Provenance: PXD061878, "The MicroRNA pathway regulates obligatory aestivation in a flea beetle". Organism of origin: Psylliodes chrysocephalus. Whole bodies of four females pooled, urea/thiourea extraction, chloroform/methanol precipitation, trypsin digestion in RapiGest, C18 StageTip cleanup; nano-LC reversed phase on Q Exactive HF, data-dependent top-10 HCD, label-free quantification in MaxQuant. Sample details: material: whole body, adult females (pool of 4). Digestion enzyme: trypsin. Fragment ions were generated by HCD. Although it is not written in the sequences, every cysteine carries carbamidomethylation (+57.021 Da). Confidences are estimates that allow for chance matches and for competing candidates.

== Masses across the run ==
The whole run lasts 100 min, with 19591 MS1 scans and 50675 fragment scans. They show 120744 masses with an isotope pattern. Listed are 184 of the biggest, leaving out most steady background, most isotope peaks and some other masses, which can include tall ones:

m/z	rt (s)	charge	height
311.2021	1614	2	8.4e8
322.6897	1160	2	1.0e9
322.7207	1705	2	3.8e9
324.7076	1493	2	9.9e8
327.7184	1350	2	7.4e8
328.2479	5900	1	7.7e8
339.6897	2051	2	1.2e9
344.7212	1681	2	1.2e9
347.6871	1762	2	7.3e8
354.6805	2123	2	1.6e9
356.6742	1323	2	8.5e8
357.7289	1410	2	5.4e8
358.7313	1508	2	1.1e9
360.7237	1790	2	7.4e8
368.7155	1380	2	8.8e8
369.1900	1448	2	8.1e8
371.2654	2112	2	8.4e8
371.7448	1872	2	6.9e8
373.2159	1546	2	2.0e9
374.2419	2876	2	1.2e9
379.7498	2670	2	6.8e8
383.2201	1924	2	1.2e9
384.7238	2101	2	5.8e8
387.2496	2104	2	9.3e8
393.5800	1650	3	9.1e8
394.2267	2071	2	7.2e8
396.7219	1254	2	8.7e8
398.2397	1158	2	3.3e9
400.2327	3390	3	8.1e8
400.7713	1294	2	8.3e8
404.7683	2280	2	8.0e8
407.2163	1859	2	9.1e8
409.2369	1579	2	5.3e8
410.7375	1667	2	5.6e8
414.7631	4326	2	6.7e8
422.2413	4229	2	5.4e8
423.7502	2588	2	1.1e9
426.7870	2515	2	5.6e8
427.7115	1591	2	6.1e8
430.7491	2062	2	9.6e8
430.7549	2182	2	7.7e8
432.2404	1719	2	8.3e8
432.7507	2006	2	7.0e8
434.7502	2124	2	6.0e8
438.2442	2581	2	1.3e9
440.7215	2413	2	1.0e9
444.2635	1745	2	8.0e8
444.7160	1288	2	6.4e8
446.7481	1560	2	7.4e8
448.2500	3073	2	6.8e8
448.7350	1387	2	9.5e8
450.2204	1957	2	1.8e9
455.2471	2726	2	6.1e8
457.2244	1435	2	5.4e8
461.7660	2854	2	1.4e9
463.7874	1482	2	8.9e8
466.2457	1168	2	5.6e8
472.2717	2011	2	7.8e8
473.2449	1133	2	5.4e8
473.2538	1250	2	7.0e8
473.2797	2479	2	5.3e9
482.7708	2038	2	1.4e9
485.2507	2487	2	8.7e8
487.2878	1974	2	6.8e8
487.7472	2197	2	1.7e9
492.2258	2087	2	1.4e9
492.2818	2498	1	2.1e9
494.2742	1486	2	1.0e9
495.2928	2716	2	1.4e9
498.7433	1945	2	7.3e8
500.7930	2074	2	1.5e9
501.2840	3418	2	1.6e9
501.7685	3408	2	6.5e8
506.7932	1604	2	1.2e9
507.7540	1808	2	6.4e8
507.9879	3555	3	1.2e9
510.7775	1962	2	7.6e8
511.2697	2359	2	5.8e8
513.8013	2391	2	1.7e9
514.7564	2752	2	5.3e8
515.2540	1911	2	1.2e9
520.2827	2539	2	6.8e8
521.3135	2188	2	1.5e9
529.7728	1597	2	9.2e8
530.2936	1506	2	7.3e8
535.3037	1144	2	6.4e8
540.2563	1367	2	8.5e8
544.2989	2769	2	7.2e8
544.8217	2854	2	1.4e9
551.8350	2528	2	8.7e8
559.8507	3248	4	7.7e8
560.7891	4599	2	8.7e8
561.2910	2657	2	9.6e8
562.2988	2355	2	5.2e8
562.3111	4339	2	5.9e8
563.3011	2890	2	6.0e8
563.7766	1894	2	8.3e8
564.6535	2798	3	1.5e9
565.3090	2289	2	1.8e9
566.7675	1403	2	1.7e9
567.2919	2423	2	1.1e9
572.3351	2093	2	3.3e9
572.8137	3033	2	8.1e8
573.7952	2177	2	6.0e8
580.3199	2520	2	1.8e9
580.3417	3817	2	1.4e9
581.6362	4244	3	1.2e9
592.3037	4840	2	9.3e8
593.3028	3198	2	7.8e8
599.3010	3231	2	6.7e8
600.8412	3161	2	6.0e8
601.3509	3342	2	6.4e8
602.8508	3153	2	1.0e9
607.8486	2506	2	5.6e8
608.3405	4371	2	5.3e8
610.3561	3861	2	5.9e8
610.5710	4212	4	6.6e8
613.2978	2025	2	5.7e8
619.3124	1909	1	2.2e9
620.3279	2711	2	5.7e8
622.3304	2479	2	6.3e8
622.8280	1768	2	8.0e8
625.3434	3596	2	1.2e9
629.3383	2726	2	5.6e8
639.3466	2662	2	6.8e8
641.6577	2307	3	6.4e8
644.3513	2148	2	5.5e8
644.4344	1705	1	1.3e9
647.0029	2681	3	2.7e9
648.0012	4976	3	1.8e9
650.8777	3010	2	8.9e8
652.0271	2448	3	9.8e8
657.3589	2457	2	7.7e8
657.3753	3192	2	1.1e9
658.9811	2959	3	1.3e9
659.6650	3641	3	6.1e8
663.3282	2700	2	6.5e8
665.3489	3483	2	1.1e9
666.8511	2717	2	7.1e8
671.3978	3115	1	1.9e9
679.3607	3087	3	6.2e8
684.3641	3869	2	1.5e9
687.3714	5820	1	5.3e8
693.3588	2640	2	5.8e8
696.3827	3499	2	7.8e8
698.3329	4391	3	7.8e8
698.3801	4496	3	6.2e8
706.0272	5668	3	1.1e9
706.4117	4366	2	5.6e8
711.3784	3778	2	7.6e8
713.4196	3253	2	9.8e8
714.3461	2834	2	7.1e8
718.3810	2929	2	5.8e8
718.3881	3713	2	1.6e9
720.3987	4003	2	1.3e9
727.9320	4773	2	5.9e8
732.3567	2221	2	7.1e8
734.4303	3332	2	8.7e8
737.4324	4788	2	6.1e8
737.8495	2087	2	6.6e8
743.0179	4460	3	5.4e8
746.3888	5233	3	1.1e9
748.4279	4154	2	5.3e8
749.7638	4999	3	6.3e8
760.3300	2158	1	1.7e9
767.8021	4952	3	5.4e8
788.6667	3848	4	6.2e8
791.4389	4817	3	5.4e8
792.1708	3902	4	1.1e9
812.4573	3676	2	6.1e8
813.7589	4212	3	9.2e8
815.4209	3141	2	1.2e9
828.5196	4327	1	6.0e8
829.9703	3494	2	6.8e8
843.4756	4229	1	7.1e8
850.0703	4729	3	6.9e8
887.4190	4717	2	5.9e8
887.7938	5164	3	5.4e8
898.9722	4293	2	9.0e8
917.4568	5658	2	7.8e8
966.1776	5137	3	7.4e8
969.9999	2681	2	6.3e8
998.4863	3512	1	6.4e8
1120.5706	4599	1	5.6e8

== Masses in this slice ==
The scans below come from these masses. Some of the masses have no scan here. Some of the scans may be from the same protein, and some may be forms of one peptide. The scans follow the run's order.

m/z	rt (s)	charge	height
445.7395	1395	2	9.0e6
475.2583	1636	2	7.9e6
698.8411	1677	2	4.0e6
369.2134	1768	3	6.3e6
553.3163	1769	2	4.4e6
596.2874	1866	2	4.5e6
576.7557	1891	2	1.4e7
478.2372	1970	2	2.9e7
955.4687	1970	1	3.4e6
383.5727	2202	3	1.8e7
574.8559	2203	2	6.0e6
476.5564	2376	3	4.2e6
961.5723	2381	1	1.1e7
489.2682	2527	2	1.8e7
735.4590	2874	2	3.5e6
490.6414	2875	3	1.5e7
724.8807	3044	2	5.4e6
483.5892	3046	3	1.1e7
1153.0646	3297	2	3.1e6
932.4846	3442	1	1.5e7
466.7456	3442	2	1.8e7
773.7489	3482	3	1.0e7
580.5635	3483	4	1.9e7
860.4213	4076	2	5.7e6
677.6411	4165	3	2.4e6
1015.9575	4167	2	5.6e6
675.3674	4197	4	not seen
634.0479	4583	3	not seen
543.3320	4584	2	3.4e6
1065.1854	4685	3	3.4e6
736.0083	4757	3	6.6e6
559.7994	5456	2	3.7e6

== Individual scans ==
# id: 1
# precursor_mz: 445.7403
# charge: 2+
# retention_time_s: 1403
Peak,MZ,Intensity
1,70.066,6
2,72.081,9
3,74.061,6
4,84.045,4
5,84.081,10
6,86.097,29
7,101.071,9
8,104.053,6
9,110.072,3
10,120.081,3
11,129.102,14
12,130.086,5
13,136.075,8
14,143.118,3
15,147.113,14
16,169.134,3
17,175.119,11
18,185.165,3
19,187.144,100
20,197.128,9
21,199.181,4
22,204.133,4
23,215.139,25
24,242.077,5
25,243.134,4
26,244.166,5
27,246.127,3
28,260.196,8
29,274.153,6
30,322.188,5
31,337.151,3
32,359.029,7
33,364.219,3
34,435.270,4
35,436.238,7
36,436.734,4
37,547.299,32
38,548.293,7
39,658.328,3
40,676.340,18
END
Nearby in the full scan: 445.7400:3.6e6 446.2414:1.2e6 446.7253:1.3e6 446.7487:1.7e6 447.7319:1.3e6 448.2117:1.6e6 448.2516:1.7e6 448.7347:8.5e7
Fragment annotation: 70.07 (P immonium) | 74.06 (a1) | 84.05 (E-H2O immonium) | 86.10 (L/I immonium) | 101.07 (Q immonium) | 120.08 (F immonium) | 175.12 (y1) | 187.14 (a2) | 197.13 (b2-H2O) | 215.14 (b2) | 243.13 (internal IE) | 274.15 (y4++) | 322.19 (y2) | 436.73 (parent-H2O++) | 547.30 (y4) | 658.33 (y5-H2O) | 676.34 (y5)
Plausible peptides:
1) TIEPQFR [good]
Source protein: Alpha-galactosidase (PSYICH_LOCUS485, A0A9P0G5B0)

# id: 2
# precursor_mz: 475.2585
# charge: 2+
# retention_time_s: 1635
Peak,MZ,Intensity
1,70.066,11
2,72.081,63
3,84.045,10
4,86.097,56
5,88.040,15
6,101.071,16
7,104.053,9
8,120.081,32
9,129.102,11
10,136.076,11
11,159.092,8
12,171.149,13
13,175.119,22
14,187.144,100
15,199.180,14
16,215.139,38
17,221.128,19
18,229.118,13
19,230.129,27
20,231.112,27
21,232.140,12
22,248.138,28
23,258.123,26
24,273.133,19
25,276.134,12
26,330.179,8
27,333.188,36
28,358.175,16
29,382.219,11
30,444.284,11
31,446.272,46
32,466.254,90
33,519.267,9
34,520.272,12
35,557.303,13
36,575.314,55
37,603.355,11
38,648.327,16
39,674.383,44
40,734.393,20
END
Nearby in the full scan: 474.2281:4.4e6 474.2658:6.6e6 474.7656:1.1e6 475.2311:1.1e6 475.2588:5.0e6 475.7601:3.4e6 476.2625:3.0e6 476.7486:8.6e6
Fragment annotation: 72.08 (V immonium) | 84.05 (E-H2O immonium) | 86.10 (L/I immonium) | 101.07 (a1) | 120.08 (F immonium) | 175.12 (y1) | 187.14 (internal IT-CO) | 215.14 (internal IT) | 229.12 (internal VE) | 232.14 (y2) | 248.14 (a2) | 258.12 (b2-H2O) | 276.13 (b2) | 333.19 (y3) | 358.18 (b3-NH3) | 446.27 (y4) | 466.25 (parent-H2O++) | 557.30 (y5-H2O) | 575.31 (y5) | 674.38 (y6)
Plausible peptides:
1) QFVEITGR [firm]
Source protein: Glucosidase II subunit alpha (PSYICH_LOCUS11593, A0A9P0GJ09)

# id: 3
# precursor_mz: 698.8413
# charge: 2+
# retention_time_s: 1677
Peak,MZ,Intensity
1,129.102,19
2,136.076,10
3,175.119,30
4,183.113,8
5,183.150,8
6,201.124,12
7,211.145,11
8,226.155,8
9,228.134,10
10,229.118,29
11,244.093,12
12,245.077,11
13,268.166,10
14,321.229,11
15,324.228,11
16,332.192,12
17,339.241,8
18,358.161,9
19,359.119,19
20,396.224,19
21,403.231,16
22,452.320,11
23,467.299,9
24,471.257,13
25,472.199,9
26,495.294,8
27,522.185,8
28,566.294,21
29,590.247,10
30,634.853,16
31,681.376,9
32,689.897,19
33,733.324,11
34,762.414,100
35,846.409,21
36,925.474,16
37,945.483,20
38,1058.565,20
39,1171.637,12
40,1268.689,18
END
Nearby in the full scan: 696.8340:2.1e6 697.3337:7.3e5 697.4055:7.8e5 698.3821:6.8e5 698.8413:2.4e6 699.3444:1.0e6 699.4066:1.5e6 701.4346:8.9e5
Fragment annotation: 129.10 (y1-H2O) | 136.08 (Y immonium) | 201.12 (a2) | 229.12 (b2) | 332.19 (y3) | 358.16 (b3) | 359.12 (internal DEN) | 403.23 (y4) | 472.20 (b4) | 522.19 (internal DENY) | 566.29 (y5) | 762.41 (y7) | 925.47 (y8)
Plausible peptides:
1) IDENYPVYANAK [firm]
Source protein: Glucosidase II subunit alpha (PSYICH_LOCUS11593, A0A9P0GJ09)

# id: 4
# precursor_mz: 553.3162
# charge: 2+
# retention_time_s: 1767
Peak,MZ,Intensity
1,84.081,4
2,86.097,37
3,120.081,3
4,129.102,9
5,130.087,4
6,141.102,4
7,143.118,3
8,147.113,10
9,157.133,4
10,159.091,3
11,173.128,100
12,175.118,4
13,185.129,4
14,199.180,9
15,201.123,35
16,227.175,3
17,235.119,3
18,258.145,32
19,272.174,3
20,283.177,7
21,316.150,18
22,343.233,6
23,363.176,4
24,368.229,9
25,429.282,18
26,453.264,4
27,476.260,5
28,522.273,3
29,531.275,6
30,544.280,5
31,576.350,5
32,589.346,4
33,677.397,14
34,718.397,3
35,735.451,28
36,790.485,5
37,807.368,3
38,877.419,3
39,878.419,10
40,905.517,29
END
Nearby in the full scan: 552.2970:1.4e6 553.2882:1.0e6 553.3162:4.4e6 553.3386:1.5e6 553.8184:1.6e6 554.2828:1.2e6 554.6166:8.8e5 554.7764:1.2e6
Fragment annotation: 84.08 (K-NH3 immonium) | 86.10 (L/I immonium) | 120.08 (F immonium) | 129.10 (y1-H2O) | 130.09 (y1-NH3) | 147.11 (y1) | 173.13 (a2) | 201.12 (b2) | 283.18 (internal PGK) | 316.15 (b3) | 429.28 (y4) | 576.35 (y5) | 677.40 (y6) | 790.49 (y7) | 905.52 (y8)
Plausible peptides:
1) SIDITFPGKK [firm]
Source protein: Glucosidase II subunit alpha (PSYICH_LOCUS11593, A0A9P0GJ09)

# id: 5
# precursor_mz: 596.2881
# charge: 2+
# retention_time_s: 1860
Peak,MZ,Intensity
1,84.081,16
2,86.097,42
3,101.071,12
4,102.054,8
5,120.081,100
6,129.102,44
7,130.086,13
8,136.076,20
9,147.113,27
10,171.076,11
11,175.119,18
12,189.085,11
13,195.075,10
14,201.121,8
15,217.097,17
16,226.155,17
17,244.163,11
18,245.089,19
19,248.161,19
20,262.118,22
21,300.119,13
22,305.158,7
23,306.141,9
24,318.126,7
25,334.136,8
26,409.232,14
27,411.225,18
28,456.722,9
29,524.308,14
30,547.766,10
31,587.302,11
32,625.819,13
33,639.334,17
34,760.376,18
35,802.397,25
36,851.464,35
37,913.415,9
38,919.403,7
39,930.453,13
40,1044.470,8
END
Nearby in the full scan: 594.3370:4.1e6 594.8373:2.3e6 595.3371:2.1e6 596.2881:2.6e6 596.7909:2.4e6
Fragment annotation: 84.08 (K-NH3 immonium) | 86.10 (L/I immonium) | 101.07 (Q immonium) | 120.08 (F immonium) | 129.10 (y1-H2O) | 130.09 (y1-NH3) | 136.08 (Y immonium) | 147.11 (y1) | 245.09 (b2-NH3) | 248.16 (y2) | 262.12 (b2) | 411.23 (y3) | 456.72 (y7-H2O++) | 524.31 (y4) | 639.33 (y5) | 802.40 (y6) | 930.45 (y7)
Plausible peptides:
1) FNQYDLYTK [firm]
Source protein: Inositol oxygenase (PSYICH_LOCUS14966, A0A9P0D9T4)

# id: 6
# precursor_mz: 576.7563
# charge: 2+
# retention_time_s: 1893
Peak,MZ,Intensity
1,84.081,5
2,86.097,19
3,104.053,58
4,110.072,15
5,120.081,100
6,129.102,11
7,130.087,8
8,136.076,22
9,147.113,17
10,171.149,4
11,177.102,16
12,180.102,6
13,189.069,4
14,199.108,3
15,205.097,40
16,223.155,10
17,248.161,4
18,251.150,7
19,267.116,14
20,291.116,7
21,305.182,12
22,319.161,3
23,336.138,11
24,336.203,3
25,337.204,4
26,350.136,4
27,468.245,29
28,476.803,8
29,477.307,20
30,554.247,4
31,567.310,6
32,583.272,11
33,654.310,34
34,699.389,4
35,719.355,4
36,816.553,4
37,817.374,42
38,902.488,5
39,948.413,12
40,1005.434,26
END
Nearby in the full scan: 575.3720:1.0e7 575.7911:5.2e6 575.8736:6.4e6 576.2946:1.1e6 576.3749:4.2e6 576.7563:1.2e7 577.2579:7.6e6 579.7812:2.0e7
Fragment annotation: 84.08 (K-NH3 immonium) | 104.05 (M immonium) | 120.08 (F immonium) | 129.10 (y1-H2O) | 130.09 (y1-NH3) | 136.08 (Y immonium) | 147.11 (y1) | 177.10 (a2) | 189.07 (internal GM) | 205.10 (b2) | 248.16 (y2) | 305.18 (y3) | 336.14 (b3) | 350.14 (internal YAD) | 468.25 (y4) | 583.27 (y5) | 654.31 (y6) | 817.37 (y7) | 948.41 (y8) | 1005.43 (y9)
Plausible peptides:
1) FGMYADYGTK [firm]
Source protein: Alpha-galactosidase (PSYICH_LOCUS485, A0A9P0G5B0)

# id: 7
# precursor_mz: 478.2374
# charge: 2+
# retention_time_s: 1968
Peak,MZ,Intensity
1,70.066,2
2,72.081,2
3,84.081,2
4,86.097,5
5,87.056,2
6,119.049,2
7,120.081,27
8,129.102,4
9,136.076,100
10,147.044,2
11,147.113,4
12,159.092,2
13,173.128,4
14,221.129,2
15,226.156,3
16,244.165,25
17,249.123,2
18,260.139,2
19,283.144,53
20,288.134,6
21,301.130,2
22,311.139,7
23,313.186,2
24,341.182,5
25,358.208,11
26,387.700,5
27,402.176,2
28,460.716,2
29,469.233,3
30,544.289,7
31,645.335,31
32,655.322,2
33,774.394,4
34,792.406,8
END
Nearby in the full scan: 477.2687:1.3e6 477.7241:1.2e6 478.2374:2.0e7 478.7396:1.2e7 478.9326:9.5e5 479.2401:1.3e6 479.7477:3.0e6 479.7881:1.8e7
Fragment annotation: 70.07 (P immonium) | 84.08 (K-NH3 immonium) | 87.06 (N immonium) | 120.08 (F immonium) | 129.10 (y1-H2O) | 136.08 (Y immonium) | 147.11 (y1) | 159.09 (W immonium) | 221.13 (internal FT-CO) | 226.16 (y2-H2O) | 244.17 (y2) | 249.12 (internal FT) | 260.14 (internal TW-CO) | 283.14 (a2) | 288.13 (internal TW) | 301.13 (internal WN) | 311.14 (b2) | 341.18 (y3-NH3) | 358.21 (y3) | 387.70 (y6-H2O++) | 402.18 (internal TWN) | 469.23 (parent-H2O++) | 544.29 (y4) | 645.34 (y5) | 774.39 (y6-H2O) | 792.41 (y6)
Plausible peptides:
1) YFTWNPK [firm]
Source protein: Glucosidase II subunit alpha (PSYICH_LOCUS11593, A0A9P0GJ09)

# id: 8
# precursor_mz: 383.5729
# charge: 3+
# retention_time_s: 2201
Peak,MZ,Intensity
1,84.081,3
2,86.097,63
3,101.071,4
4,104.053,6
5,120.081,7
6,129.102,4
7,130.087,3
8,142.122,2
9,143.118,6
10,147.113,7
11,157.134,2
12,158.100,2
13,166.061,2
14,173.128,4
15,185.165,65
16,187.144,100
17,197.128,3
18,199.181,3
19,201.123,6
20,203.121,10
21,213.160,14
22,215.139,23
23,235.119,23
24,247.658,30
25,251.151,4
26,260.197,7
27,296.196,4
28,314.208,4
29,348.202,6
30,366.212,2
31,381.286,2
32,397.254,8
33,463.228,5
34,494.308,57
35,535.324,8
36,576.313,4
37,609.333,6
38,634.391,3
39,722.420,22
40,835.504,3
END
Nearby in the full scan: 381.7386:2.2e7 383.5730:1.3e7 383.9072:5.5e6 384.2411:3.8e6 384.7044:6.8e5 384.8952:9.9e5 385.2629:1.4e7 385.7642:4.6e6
Fragment annotation: 84.08 (K-NH3 immonium) | 86.10 (L/I immonium) | 129.10 (y1-H2O) | 130.09 (y1-NH3) | 147.11 (y1) | 173.13 (internal VT-CO) | 185.17 (a2) | 187.14 (internal TI-CO) | 197.13 (internal TI-H2O) | 201.12 (internal VT) | 213.16 (b2) | 215.14 (internal TI) | 235.12 (internal PH) | 247.66 (y4++) | 251.15 (internal HI) | 260.20 (y2) | 296.20 (b3-H2O) | 314.21 (b3) | 348.20 (internal PHI) | 397.25 (y3) | 463.23 (internal LDPH) | 494.31 (y4) | 609.33 (y5) | 722.42 (y6) | 835.50 (y7)
Plausible peptides:
1) LVTILDPHIK [firm]
Source protein: Glucosidase II subunit alpha (PSYICH_LOCUS11593, A0A9P0GJ09)

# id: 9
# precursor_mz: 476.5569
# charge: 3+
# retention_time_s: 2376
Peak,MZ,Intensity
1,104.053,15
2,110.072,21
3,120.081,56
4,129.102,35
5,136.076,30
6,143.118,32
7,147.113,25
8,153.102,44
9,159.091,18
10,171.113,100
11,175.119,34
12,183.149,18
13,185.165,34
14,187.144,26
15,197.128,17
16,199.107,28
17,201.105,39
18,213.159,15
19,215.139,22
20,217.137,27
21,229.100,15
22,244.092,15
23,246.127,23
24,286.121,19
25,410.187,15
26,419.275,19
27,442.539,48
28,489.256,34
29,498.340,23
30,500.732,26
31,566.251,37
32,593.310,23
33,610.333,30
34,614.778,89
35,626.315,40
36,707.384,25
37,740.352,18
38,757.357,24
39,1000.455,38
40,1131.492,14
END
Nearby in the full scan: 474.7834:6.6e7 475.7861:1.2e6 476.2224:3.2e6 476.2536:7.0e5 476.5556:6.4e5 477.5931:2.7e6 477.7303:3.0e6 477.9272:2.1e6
Fragment annotation: 104.05 (M immonium) | 110.07 (H immonium) | 159.09 (W immonium) | 171.11 (a2) | 175.12 (y1) | 199.11 (b2) | 201.11 (internal PM-CO) | 229.10 (internal PM) | 286.12 (internal PMG) | 410.19 (y9+++) | 442.54 (y10+++) | 489.26 (y3) | 500.73 (y7++) | 566.25 (y8++) | 614.78 (y9++) | 626.32 (y4) | 757.36 (y5) | 1000.46 (y7) | 1131.49 (y8)
Plausible peptides:
1) TPPMGWMHWQR at M+1 [firm]
Source protein: Alpha-galactosidase (PSYICH_LOCUS485, A0A9P0G5B0)

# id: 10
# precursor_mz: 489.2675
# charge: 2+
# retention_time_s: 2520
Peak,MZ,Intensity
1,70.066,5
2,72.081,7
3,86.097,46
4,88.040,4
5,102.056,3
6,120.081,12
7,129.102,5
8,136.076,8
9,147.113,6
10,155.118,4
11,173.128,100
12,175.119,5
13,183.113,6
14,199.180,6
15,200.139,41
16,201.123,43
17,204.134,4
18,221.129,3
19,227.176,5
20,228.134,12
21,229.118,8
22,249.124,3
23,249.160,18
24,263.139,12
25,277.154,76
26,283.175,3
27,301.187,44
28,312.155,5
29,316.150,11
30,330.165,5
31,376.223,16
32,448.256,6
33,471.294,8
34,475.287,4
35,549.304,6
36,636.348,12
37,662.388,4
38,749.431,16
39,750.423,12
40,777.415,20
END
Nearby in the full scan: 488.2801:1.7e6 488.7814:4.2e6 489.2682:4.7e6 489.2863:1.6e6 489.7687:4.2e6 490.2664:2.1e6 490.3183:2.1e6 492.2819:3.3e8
Relative to scan 4, this peptide measures about 128.10 Da lighter. Recurring here: scan 4's b2, b3 and y1. Moved by the same mass: that scan's y4 to 301.19 (y3 here), y5 to 448.26 (y4 here), y6 to 549.30 (y5 here), y7 to 662.39 (y6 here), y8 to 777.42 (y7 here).
Fragment annotation: 70.07 (P immonium) | 86.10 (L/I immonium) | 88.04 (D immonium) | 120.08 (F immonium) | 129.10 (y1-H2O) | 147.11 (y1) | 173.13 (a2) | 183.11 (b2-H2O) | 201.12 (b2) | 204.13 (y2) | 221.13 (internal TF-CO) | 229.12 (internal ID) | 249.12 (internal TF) | 283.18 (y3-H2O) | 301.19 (y3) | 312.16 (internal DIT-H2O) | 316.15 (b3) | 330.17 (internal DIT) | 448.26 (y4) | 549.30 (y5) | 662.39 (y6) | 777.42 (y7)
Plausible peptides:
1) SIDITFPGK [firm]
Source protein: Glucosidase II subunit alpha (PSYICH_LOCUS11593, A0A9P0GJ09)

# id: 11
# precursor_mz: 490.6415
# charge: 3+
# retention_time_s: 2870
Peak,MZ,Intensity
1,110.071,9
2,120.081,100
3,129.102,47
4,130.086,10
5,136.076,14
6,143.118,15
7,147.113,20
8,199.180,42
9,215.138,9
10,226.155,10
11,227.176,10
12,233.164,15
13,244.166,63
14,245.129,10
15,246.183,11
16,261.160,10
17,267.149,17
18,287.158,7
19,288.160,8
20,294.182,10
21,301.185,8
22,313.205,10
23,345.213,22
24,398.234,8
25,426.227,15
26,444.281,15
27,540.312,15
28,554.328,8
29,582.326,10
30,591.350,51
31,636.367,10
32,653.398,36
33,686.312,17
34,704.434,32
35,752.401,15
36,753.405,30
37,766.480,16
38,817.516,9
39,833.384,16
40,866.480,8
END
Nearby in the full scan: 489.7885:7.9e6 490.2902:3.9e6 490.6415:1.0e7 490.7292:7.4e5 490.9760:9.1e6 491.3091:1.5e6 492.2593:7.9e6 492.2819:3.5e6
Fragment annotation: 120.08 (F immonium) | 129.10 (y1-H2O) | 130.09 (y1-NH3) | 147.11 (y1) | 199.18 (internal IL-CO) | 226.16 (y2-H2O) | 227.18 (internal IL) | 233.16 (internal LF-CO) | 244.17 (y2) | 261.16 (internal LF) | 345.21 (y3) | 444.28 (y4) | 540.31 (b6) | 591.35 (y5) | 636.37 (b7-NH3) | 653.40 (b7) | 704.43 (y6) | 766.48 (b8) | 817.52 (y7)
Plausible peptides:
1) VKPTGGILLFVTPK [firm]
Source protein: Alpha-galactosidase (PSYICH_LOCUS485, A0A9P0G5B0)

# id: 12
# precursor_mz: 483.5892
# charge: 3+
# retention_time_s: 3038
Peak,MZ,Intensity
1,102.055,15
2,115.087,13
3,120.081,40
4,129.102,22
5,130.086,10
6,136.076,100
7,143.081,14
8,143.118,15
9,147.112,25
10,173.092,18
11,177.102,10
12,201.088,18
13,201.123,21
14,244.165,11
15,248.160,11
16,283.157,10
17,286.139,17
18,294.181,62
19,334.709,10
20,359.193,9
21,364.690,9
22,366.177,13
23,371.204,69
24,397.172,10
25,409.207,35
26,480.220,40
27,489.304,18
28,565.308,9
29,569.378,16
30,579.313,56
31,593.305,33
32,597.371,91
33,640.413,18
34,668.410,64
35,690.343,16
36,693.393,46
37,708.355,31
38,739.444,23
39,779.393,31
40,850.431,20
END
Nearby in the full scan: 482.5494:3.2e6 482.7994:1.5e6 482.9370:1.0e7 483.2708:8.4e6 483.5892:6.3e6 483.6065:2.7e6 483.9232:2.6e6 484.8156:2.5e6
Fragment annotation: 120.08 (F immonium) | 129.10 (y1-H2O) | 130.09 (y1-NH3) | 136.08 (Y immonium) | 147.11 (y1) | 201.12 (a2) | 248.16 (y2) | 359.19 (y3-NH3) | 366.18 (b3) | 480.22 (b4) | 489.30 (y4) | 565.31 (a5) | 593.31 (b5) | 693.39 (y6)
Plausible peptides:
1) DIHNIYGFLQTK [firm]
Source protein: Glucosidase II subunit alpha (PSYICH_LOCUS11593, A0A9P0GJ09)
Looks chimeric with: RVDLLAAEGIDFK, charge 3, m/z 482.94; its peaks: 294.18 (y2) | 371.20 (b3) | 409.21 (y3) | 579.31 (y5) | 597.37 (b5) | 668.41 (b6) | 708.36 (y6) | 739.44 (b7) | 779.39 (y7) | 850.43 (y8)

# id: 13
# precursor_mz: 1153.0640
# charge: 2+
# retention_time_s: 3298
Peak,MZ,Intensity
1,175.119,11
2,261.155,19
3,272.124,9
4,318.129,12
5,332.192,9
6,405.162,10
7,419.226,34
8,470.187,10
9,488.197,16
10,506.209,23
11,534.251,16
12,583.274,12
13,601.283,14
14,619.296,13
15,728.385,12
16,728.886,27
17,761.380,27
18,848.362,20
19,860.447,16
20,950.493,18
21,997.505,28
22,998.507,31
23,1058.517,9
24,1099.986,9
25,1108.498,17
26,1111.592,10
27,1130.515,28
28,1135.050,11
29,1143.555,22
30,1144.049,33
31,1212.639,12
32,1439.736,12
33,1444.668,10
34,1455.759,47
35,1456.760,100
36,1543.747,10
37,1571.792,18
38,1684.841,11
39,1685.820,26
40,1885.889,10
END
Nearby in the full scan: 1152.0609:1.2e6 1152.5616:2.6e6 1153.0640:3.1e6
Fragment annotation: 261.16 (y2) | 272.12 (b3-H2O) | 318.13 (internal TTD) | 332.19 (y3) | 405.16 (b4) | 419.23 (y4) | 488.20 (b5-H2O) | 506.21 (b5) | 534.25 (y5) | 601.28 (b6-H2O) | 619.30 (b6) | 728.39 (y13++) | 728.89 (y13++ M+1) | 761.38 (y7) | 848.36 (b8) | 860.45 (y8) | 997.51 (y9) | 998.51 (y9 M+1) | 1143.56 (parent-NH3++) | 1144.05 (parent-NH3++ M+1) | 1455.76 (y13) | 1456.76 (y13 M+1) | 1684.84 (y15)
Plausible peptides:
1) STTDTLNDPFTLHVNLDSANK at M+2 [good]
2) STTDTLN[+0.9840]DPFTLHVNLDSANK at M+1 [speculative]
The extra dalton could be deamidation or an isotope peak.
Source protein: Glucosidase II subunit alpha (PSYICH_LOCUS11593, A0A9P0GJ09)

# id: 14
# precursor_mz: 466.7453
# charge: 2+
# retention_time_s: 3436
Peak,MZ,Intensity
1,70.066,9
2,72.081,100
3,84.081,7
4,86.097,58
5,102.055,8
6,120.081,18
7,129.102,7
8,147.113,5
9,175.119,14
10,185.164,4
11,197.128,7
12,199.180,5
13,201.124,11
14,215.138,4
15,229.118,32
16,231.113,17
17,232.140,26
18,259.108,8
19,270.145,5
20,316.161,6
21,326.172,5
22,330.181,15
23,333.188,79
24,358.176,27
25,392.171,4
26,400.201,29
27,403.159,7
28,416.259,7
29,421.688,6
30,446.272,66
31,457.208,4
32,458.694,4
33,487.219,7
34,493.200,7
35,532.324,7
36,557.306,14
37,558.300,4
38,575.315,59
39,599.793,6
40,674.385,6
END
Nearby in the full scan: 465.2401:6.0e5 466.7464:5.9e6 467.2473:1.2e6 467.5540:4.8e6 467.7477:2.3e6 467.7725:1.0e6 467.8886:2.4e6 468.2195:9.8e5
Compared with scan 2, the neutral mass is about 17.03 Da lighter. Shared peaks include scan 2's y1, y2, y3, y4, y5 and y6. Moved by the same mass: that scan's b2 to 259.11.
Fragment annotation: 72.08 (V immonium) | 86.10 (L/I immonium) | 102.06 (E immonium) | 120.08 (F immonium) | 175.12 (y1) | 197.13 (internal IT-H2O) | 201.12 (internal VE-CO) | 215.14 (internal IT) | 229.12 (internal VE) | 231.11 (a2) | 232.14 (y2) | 259.11 (b2) | 316.16 (y3-NH3) | 330.18 (a3) | 333.19 (y3) | 358.18 (b3) | 446.27 (y4) | 487.22 (b4) | 557.31 (y5-H2O) | 575.32 (y5) | 674.39 (y6)
Plausible peptides:
1) [-17.0265]-QFVEITGR [firm]
Source protein: Glucosidase II subunit alpha (PSYICH_LOCUS11593, A0A9P0GJ09)

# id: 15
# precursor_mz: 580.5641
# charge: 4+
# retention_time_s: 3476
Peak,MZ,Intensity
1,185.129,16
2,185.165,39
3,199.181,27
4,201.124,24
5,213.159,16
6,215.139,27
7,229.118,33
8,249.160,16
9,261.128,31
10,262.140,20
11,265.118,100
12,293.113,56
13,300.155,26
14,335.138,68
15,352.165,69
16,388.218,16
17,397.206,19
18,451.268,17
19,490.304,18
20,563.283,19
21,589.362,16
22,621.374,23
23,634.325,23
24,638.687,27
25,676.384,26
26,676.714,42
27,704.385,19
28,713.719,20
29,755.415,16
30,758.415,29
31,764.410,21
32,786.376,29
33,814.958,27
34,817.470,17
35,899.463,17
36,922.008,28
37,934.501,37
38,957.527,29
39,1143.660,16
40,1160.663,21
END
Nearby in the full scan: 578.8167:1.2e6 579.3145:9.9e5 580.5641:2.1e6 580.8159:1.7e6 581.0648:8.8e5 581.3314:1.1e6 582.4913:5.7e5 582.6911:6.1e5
Fragment annotation: 262.14 (y2) | 265.12 (a2) | 293.11 (b2) | 300.16 (internal LAD) | 589.36 (y5) | 638.69 (y17+++) | 676.38 (y18+++) | 676.71 (y18+++ M+1) | 704.39 (y6) | 758.42 (y13++) | 814.96 (y14++) | 817.47 (y7) | 922.01 (y16++) | 957.53 (y17++) | 1143.66 (y10)
Plausible peptides:
1) YELADVLDKEPTKLDITIDK [firm]
Source protein: Glucosidase II subunit alpha (PSYICH_LOCUS11593, A0A9P0GJ09)

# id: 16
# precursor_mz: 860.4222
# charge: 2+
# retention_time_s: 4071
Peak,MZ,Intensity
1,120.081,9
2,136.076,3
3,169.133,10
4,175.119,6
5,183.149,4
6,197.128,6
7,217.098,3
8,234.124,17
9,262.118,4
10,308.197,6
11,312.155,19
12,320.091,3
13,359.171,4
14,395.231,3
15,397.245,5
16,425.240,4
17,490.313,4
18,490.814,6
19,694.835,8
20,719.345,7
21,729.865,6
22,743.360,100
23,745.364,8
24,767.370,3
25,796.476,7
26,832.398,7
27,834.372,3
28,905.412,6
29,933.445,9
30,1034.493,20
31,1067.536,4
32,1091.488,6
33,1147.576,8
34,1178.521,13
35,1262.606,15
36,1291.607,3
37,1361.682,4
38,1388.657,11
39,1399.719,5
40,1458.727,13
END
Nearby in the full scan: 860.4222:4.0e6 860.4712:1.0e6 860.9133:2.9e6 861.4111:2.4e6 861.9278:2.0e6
Fragment annotation: 120.08 (F immonium) | 136.08 (Y immonium) | 175.12 (y1) | 234.12 (a2) | 262.12 (b2) | 312.16 (internal PVD) | 359.17 (b3) | 425.24 (internal PVDI) | 729.87 (y12++) | 745.36 (y5) | 832.40 (y6) | 933.45 (y7) | 1034.49 (y8) | 1147.58 (y9) | 1262.61 (y10) | 1361.68 (y11) | 1458.73 (y12)
Plausible peptides:
1) NFPVDITTSPYFYR [firm]
Source protein: Glucosidase II subunit alpha (PSYICH_LOCUS11593, A0A9P0GJ09)
Looks chimeric with: FSPPISWADQWTER, charge 2, m/z 860.41; its peaks: 719.35 (y5) | 834.37 (y6) | 905.41 (y7) | 1091.49 (y8) | 1178.52 (y9) | 1291.61 (y10) | 1388.66 (y11)

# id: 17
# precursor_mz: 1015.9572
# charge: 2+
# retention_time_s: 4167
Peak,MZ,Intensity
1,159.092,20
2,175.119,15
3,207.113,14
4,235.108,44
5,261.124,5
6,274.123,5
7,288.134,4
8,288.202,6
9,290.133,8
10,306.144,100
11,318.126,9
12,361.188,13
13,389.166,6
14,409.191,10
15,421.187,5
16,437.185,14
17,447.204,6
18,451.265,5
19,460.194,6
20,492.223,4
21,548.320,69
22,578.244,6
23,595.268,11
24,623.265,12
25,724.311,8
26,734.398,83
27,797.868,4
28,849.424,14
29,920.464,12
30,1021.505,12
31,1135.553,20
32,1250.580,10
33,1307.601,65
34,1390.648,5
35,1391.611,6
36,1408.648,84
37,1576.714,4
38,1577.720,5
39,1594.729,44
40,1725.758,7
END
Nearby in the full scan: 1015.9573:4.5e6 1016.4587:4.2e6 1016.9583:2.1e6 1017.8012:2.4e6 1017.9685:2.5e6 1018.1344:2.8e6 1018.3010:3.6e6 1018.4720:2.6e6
Fragment annotation: 159.09 (W immonium) | 175.12 (y1) | 207.11 (a2) | 235.11 (b2) | 261.12 (internal PY) | 274.12 (internal AAM) | 288.13 (b3-H2O) | 288.20 (y2) | 290.13 (internal MW-CO) | 306.14 (b3) | 318.13 (internal MW) | 389.17 (internal AMW) | 409.19 (a4) | 437.19 (b4) | 447.20 (internal WPY) | 451.27 (y3) | 548.32 (y4) | 595.27 (a5) | 623.27 (b5) | 724.31 (b6) | 734.40 (y5) | 797.87 (y13++) | 849.42 (y6) | 920.46 (y7) | 1021.51 (y8) | 1135.55 (y9) | 1250.58 (y10) | 1307.60 (y11) | 1390.65 (y12-H2O) | 1391.61 (y12-NH3) | 1408.65 (y12) | 1576.71 (y13-H2O) | 1577.72 (y13-H2O M+1) | 1594.73 (y13) | 1725.76 (y14)
Plausible peptides:
1) YAAMWTGDNTADWPYLR [firm]
Source protein: Glucosidase II subunit alpha (PSYICH_LOCUS11593, A0A9P0GJ09)

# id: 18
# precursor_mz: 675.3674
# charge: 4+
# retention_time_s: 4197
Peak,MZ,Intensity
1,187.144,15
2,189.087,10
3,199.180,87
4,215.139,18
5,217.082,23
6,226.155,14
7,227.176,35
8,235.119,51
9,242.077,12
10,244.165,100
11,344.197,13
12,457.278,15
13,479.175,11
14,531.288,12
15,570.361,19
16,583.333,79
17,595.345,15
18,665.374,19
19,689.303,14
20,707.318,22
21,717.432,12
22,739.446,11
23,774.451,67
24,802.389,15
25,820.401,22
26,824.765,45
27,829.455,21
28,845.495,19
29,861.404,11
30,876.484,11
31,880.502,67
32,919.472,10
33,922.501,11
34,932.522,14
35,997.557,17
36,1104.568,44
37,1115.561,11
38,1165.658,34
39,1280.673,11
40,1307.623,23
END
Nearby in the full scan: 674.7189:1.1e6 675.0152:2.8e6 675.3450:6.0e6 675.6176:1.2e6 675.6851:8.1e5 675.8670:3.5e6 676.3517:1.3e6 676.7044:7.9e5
Fragment annotation: 189.09 (internal SE-CO) | 199.18 (a2) | 217.08 (internal SE) | 226.16 (y2-H2O) | 227.18 (b2) | 235.12 (internal PH) | 244.17 (y2) | 479.18 (internal SEFD) | 583.33 (y10++) | 595.35 (internal PVGIID) | 665.37 (y18+++) | 739.45 (y6) | 824.77 (y22+++) | 880.50 (y16++) | 997.56 (y18++) | 1165.66 (y10)
Plausible peptides:
1) ILSEFDPHPVGIIDPSELLRPEPK [good]
Source protein: Inositol oxygenase (PSYICH_LOCUS14966, A0A9P0D9T4)

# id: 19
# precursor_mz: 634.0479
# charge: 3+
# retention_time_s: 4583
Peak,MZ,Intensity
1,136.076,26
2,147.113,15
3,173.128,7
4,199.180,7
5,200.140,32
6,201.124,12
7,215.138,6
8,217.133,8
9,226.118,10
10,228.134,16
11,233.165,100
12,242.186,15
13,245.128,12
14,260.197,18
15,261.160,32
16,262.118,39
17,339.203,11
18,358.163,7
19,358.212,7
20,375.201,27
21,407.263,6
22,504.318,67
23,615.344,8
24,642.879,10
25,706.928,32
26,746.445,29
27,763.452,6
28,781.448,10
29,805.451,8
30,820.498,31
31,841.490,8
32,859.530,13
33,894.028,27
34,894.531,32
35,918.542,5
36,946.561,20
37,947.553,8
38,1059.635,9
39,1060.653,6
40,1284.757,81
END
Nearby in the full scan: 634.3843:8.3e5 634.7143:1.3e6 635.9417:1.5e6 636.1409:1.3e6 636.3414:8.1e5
Fragment annotation: 147.11 (y1) | 173.13 (internal LS-CO) | 200.14 (internal NI-CO) | 201.12 (internal LS) | 217.13 (internal PF-CO) | 226.12 (internal PQ) | 228.13 (internal NI) | 233.17 (a2) | 242.19 (y2-H2O) | 245.13 (internal PF) | 260.20 (y2) | 261.16 (b2) | 262.12 (internal FN) | 339.20 (internal PQL) | 358.21 (internal PFL) | 375.20 (b3) | 407.26 (y3) | 504.32 (y4) | 615.34 (y5-H2O) | 642.88 (y11++) | 706.93 (y12++) | 746.45 (y6) | 820.50 (y14++) | 841.49 (b7) | 859.53 (y7) | 894.03 (y15++) | 894.53 (y15++ M+1) | 946.56 (y8) | 1284.76 (y11)
Plausible peptides:
1) IFNIKPQLSLLEPFLK [firm]
Source protein: MMS19 nucleotide excision repair protein (PSYICH_LOCUS12695, A0A9P0GI09)

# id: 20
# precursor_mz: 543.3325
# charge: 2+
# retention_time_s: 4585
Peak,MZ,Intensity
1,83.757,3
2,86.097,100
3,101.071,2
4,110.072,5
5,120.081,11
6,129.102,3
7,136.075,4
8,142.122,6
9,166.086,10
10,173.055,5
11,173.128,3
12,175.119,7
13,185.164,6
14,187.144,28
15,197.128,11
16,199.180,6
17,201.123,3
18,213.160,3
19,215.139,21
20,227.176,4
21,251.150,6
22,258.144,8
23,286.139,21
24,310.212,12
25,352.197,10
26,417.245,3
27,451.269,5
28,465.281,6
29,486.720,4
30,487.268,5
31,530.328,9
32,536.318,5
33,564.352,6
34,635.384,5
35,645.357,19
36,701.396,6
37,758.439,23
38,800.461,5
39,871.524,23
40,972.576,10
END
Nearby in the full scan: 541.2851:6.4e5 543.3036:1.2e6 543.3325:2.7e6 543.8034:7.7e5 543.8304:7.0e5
Fragment annotation: 86.10 (L/I immonium) | 175.12 (y1) | 187.14 (a2) | 197.13 (b2-H2O) | 199.18 (internal IL-CO) | 215.14 (b2) | 227.18 (internal IL) | 310.21 (b3-H2O) | 417.25 (y3) | 530.33 (y4) | 645.36 (y5) | 758.44 (y6) | 871.52 (y7) | 972.58 (y8)
Plausible peptides:
1) ITILDLIER [firm]
Source protein: MMS19 nucleotide excision repair protein (PSYICH_LOCUS12695, A0A9P0GI09)

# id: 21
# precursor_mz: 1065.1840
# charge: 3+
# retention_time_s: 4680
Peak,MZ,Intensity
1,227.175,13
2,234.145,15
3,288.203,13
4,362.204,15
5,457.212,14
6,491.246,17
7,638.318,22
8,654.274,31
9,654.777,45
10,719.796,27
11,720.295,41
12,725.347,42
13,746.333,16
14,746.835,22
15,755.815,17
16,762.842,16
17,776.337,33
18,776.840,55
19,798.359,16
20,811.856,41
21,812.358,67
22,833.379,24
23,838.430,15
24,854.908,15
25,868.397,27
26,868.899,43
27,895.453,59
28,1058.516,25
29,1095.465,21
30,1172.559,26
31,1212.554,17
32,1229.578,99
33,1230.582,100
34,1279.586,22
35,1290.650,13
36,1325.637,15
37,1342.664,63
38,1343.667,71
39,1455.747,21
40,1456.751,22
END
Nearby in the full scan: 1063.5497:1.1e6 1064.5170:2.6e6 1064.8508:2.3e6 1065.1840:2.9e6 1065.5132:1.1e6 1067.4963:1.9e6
Fragment annotation: 227.18 (internal LI) | 234.15 (y2) | 362.20 (y3) | 457.21 (internal PDML) | 491.25 (y4) | 638.32 (y5) | 725.35 (y6) | 746.33 (b14++) | 746.84 (b14++ M+1) | 811.86 (b15++) | 812.36 (b15++ M+1) | 838.43 (y7) | 868.40 (b16++) | 868.90 (b16++ M+1) | 895.45 (y8) | 1058.52 (y9) | 1172.56 (y10) | 1212.55 (y11-NH3) | 1229.58 (y11) | 1230.58 (y11 M+1) | 1279.59 (b12) | 1325.64 (y12-NH3) | 1342.66 (y12) | 1343.67 (y12 M+1) | 1455.75 (y13) | 1456.75 (y13 M+1)
Plausible peptides:
1) IAPFSGPGHWNDPDMLIIGNYGLSFEQSK at M+3 [firm]
Source protein: Alpha-galactosidase (PSYICH_LOCUS485, A0A9P0G5B0)

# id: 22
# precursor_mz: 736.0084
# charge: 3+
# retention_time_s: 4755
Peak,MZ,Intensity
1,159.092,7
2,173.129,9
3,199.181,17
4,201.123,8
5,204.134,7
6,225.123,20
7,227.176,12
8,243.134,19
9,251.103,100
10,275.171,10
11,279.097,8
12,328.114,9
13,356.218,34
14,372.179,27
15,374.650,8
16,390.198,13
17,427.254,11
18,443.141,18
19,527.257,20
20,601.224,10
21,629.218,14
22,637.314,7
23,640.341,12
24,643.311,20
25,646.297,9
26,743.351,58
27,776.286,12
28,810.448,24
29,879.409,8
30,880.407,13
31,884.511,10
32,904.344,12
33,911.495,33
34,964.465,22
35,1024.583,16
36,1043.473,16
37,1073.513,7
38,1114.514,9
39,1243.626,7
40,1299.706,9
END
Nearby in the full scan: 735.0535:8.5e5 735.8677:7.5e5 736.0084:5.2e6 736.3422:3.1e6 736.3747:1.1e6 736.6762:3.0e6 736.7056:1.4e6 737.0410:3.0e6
Fragment annotation: 159.09 (W immonium) | 199.18 (internal LI-CO) | 204.13 (y2) | 227.18 (internal LI) | 251.10 (a2) | 275.17 (y3) | 279.10 (b2) | 328.11 (internal PDD) | 390.20 (y4) | 443.14 (internal PDDD) | 527.26 (y5) | 629.22 (internal PDDDW) | 640.34 (y6) | 643.31 (y17+++) | 776.29 (internal PDDDWF) | 810.45 (y8) | 911.50 (y9) | 964.47 (y17++) | 1024.58 (y10) | 1299.71 (y12)
Plausible peptides:
1) DYPDDDWFQLTGLIHDAGK [firm]
Source protein: Inositol oxygenase (PSYICH_LOCUS14966, A0A9P0D9T4)

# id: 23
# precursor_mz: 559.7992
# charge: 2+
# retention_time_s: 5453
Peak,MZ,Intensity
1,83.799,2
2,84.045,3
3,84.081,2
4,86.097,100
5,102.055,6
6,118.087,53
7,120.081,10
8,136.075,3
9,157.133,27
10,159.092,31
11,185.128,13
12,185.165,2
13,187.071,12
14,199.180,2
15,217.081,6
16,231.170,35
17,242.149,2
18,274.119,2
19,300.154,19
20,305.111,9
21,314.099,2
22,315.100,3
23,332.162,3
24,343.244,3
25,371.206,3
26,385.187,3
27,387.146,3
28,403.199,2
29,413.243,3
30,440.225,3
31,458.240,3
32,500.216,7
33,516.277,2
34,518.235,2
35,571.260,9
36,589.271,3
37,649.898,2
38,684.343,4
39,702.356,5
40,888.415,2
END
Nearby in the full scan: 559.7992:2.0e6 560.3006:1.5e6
Fragment annotation: 84.05 (E-H2O immonium) | 86.10 (L/I immonium) | 102.06 (E immonium) | 118.09 (y1) | 157.13 (a2) | 159.09 (W immonium) | 185.13 (b2) | 187.07 (internal GE) | 231.17 (y2) | 274.12 (internal WS) | 300.15 (internal LGE) | 332.16 (internal SML) | 371.21 (b3) | 440.23 (b4-H2O) | 458.24 (b4) | 571.26 (b5-H2O) | 589.27 (b5) | 684.34 (b6-H2O) | 702.36 (b6) | 888.42 (b8)
Plausible peptides:
1) ALWSMLGELV [firm]
Source protein: MMS19 nucleotide excision repair protein (PSYICH_LOCUS12695, A0A9P0GI09)

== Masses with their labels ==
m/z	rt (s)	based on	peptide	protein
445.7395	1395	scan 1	TIEPQFR	Alpha-galactosidase (A0A9P0G5B0)
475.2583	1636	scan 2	QFVEITGR	Glucosidase II subunit alpha (A0A9P0GJ09)
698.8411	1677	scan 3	IDENYPVYANAK	Glucosidase II subunit alpha (A0A9P0GJ09)
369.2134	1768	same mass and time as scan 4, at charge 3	SIDITFPGKK	Glucosidase II subunit alpha (A0A9P0GJ09)
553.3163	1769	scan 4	SIDITFPGKK	Glucosidase II subunit alpha (A0A9P0GJ09)
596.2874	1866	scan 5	FNQYDLYTK	Inositol oxygenase (A0A9P0D9T4)
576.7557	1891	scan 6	FGMYADYGTK	Alpha-galactosidase (A0A9P0G5B0)
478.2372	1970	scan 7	YFTWNPK	Glucosidase II subunit alpha (A0A9P0GJ09)
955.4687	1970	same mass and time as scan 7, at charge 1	YFTWNPK	Glucosidase II subunit alpha (A0A9P0GJ09)
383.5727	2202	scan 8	LVTILDPHIK	Glucosidase II subunit alpha (A0A9P0GJ09)
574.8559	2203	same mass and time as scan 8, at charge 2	LVTILDPHIK	Glucosidase II subunit alpha (A0A9P0GJ09)
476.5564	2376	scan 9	TPPMGWMHWQR at M+1	Alpha-galactosidase (A0A9P0G5B0)
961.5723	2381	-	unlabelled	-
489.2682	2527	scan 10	SIDITFPGK	Glucosidase II subunit alpha (A0A9P0GJ09)
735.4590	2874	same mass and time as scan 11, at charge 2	VKPTGGILLFVTPK	Alpha-galactosidase (A0A9P0G5B0)
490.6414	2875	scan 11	VKPTGGILLFVTPK	Alpha-galactosidase (A0A9P0G5B0)
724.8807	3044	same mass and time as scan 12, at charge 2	DIHNIYGFLQTK	Glucosidase II subunit alpha (A0A9P0GJ09)
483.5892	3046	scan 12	DIHNIYGFLQTK	Glucosidase II subunit alpha (A0A9P0GJ09)
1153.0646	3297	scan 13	STTDTLNDPFTLHVNLDSANK at M+2	Glucosidase II subunit alpha (A0A9P0GJ09)
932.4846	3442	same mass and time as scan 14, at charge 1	[-17.0265]-QFVEITGR	Glucosidase II subunit alpha (A0A9P0GJ09)
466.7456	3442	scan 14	[-17.0265]-QFVEITGR	Glucosidase II subunit alpha (A0A9P0GJ09)
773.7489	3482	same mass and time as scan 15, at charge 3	YELADVLDKEPTKLDITIDK	Glucosidase II subunit alpha (A0A9P0GJ09)
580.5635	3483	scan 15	YELADVLDKEPTKLDITIDK	Glucosidase II subunit alpha (A0A9P0GJ09)
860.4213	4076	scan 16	NFPVDITTSPYFYR	Glucosidase II subunit alpha (A0A9P0GJ09)
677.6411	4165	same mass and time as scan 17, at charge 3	YAAMWTGDNTADWPYLR	Glucosidase II subunit alpha (A0A9P0GJ09)
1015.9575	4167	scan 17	YAAMWTGDNTADWPYLR	Glucosidase II subunit alpha (A0A9P0GJ09)
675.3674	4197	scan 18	ILSEFDPHPVGIIDPSELLRPEPK	Inositol oxygenase (A0A9P0D9T4)
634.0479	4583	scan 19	IFNIKPQLSLLEPFLK	MMS19 nucleotide excision repair protein (A0A9P0GI09)
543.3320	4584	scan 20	ITILDLIER	MMS19 nucleotide excision repair protein (A0A9P0GI09)
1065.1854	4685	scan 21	IAPFSGPGHWNDPDMLIIGNYGLSFEQSK at M+3	Alpha-galactosidase (A0A9P0G5B0)
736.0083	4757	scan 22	DYPDDDWFQLTGLIHDAGK	Inositol oxygenase (A0A9P0D9T4)
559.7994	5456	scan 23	ALWSMLGELV	MMS19 nucleotide excision repair protein (A0A9P0GI09)

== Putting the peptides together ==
- Scans 1, 6, 9, 11 and 21: 5 peptides of Alpha-galactosidase (PSYICH_LOCUS485, A0A9P0G5B0). These scans cover residues 30-40, 122-131, 244-272, 293-299 and 401-414 of its 414 residues.
- Scans 2, 3, 4, 7, 8, 10, 12, 13, 14, 15, 16 and 17: 11 peptides of Glucosidase II subunit alpha (PSYICH_LOCUS11593, A0A9P0GJ09). These scans cover residues 64-83, 246-253, 306-312, 331-352, 434-445, 475-491, 625-634, 656-669 and 683-703 of its 802 residues.
- Scans 5, 18 and 22: 3 peptides of Inositol oxygenase (PSYICH_LOCUS14966, A0A9P0D9T4). These scans cover residues 3-26, 119-137 and 259-267 of its 295 residues.
- Scans 19, 20 and 23: 3 peptides of MMS19 nucleotide excision repair protein (PSYICH_LOCUS12695, A0A9P0GI09). These scans cover residues 34-42, 499-514 and 933-942 of its 942 residues.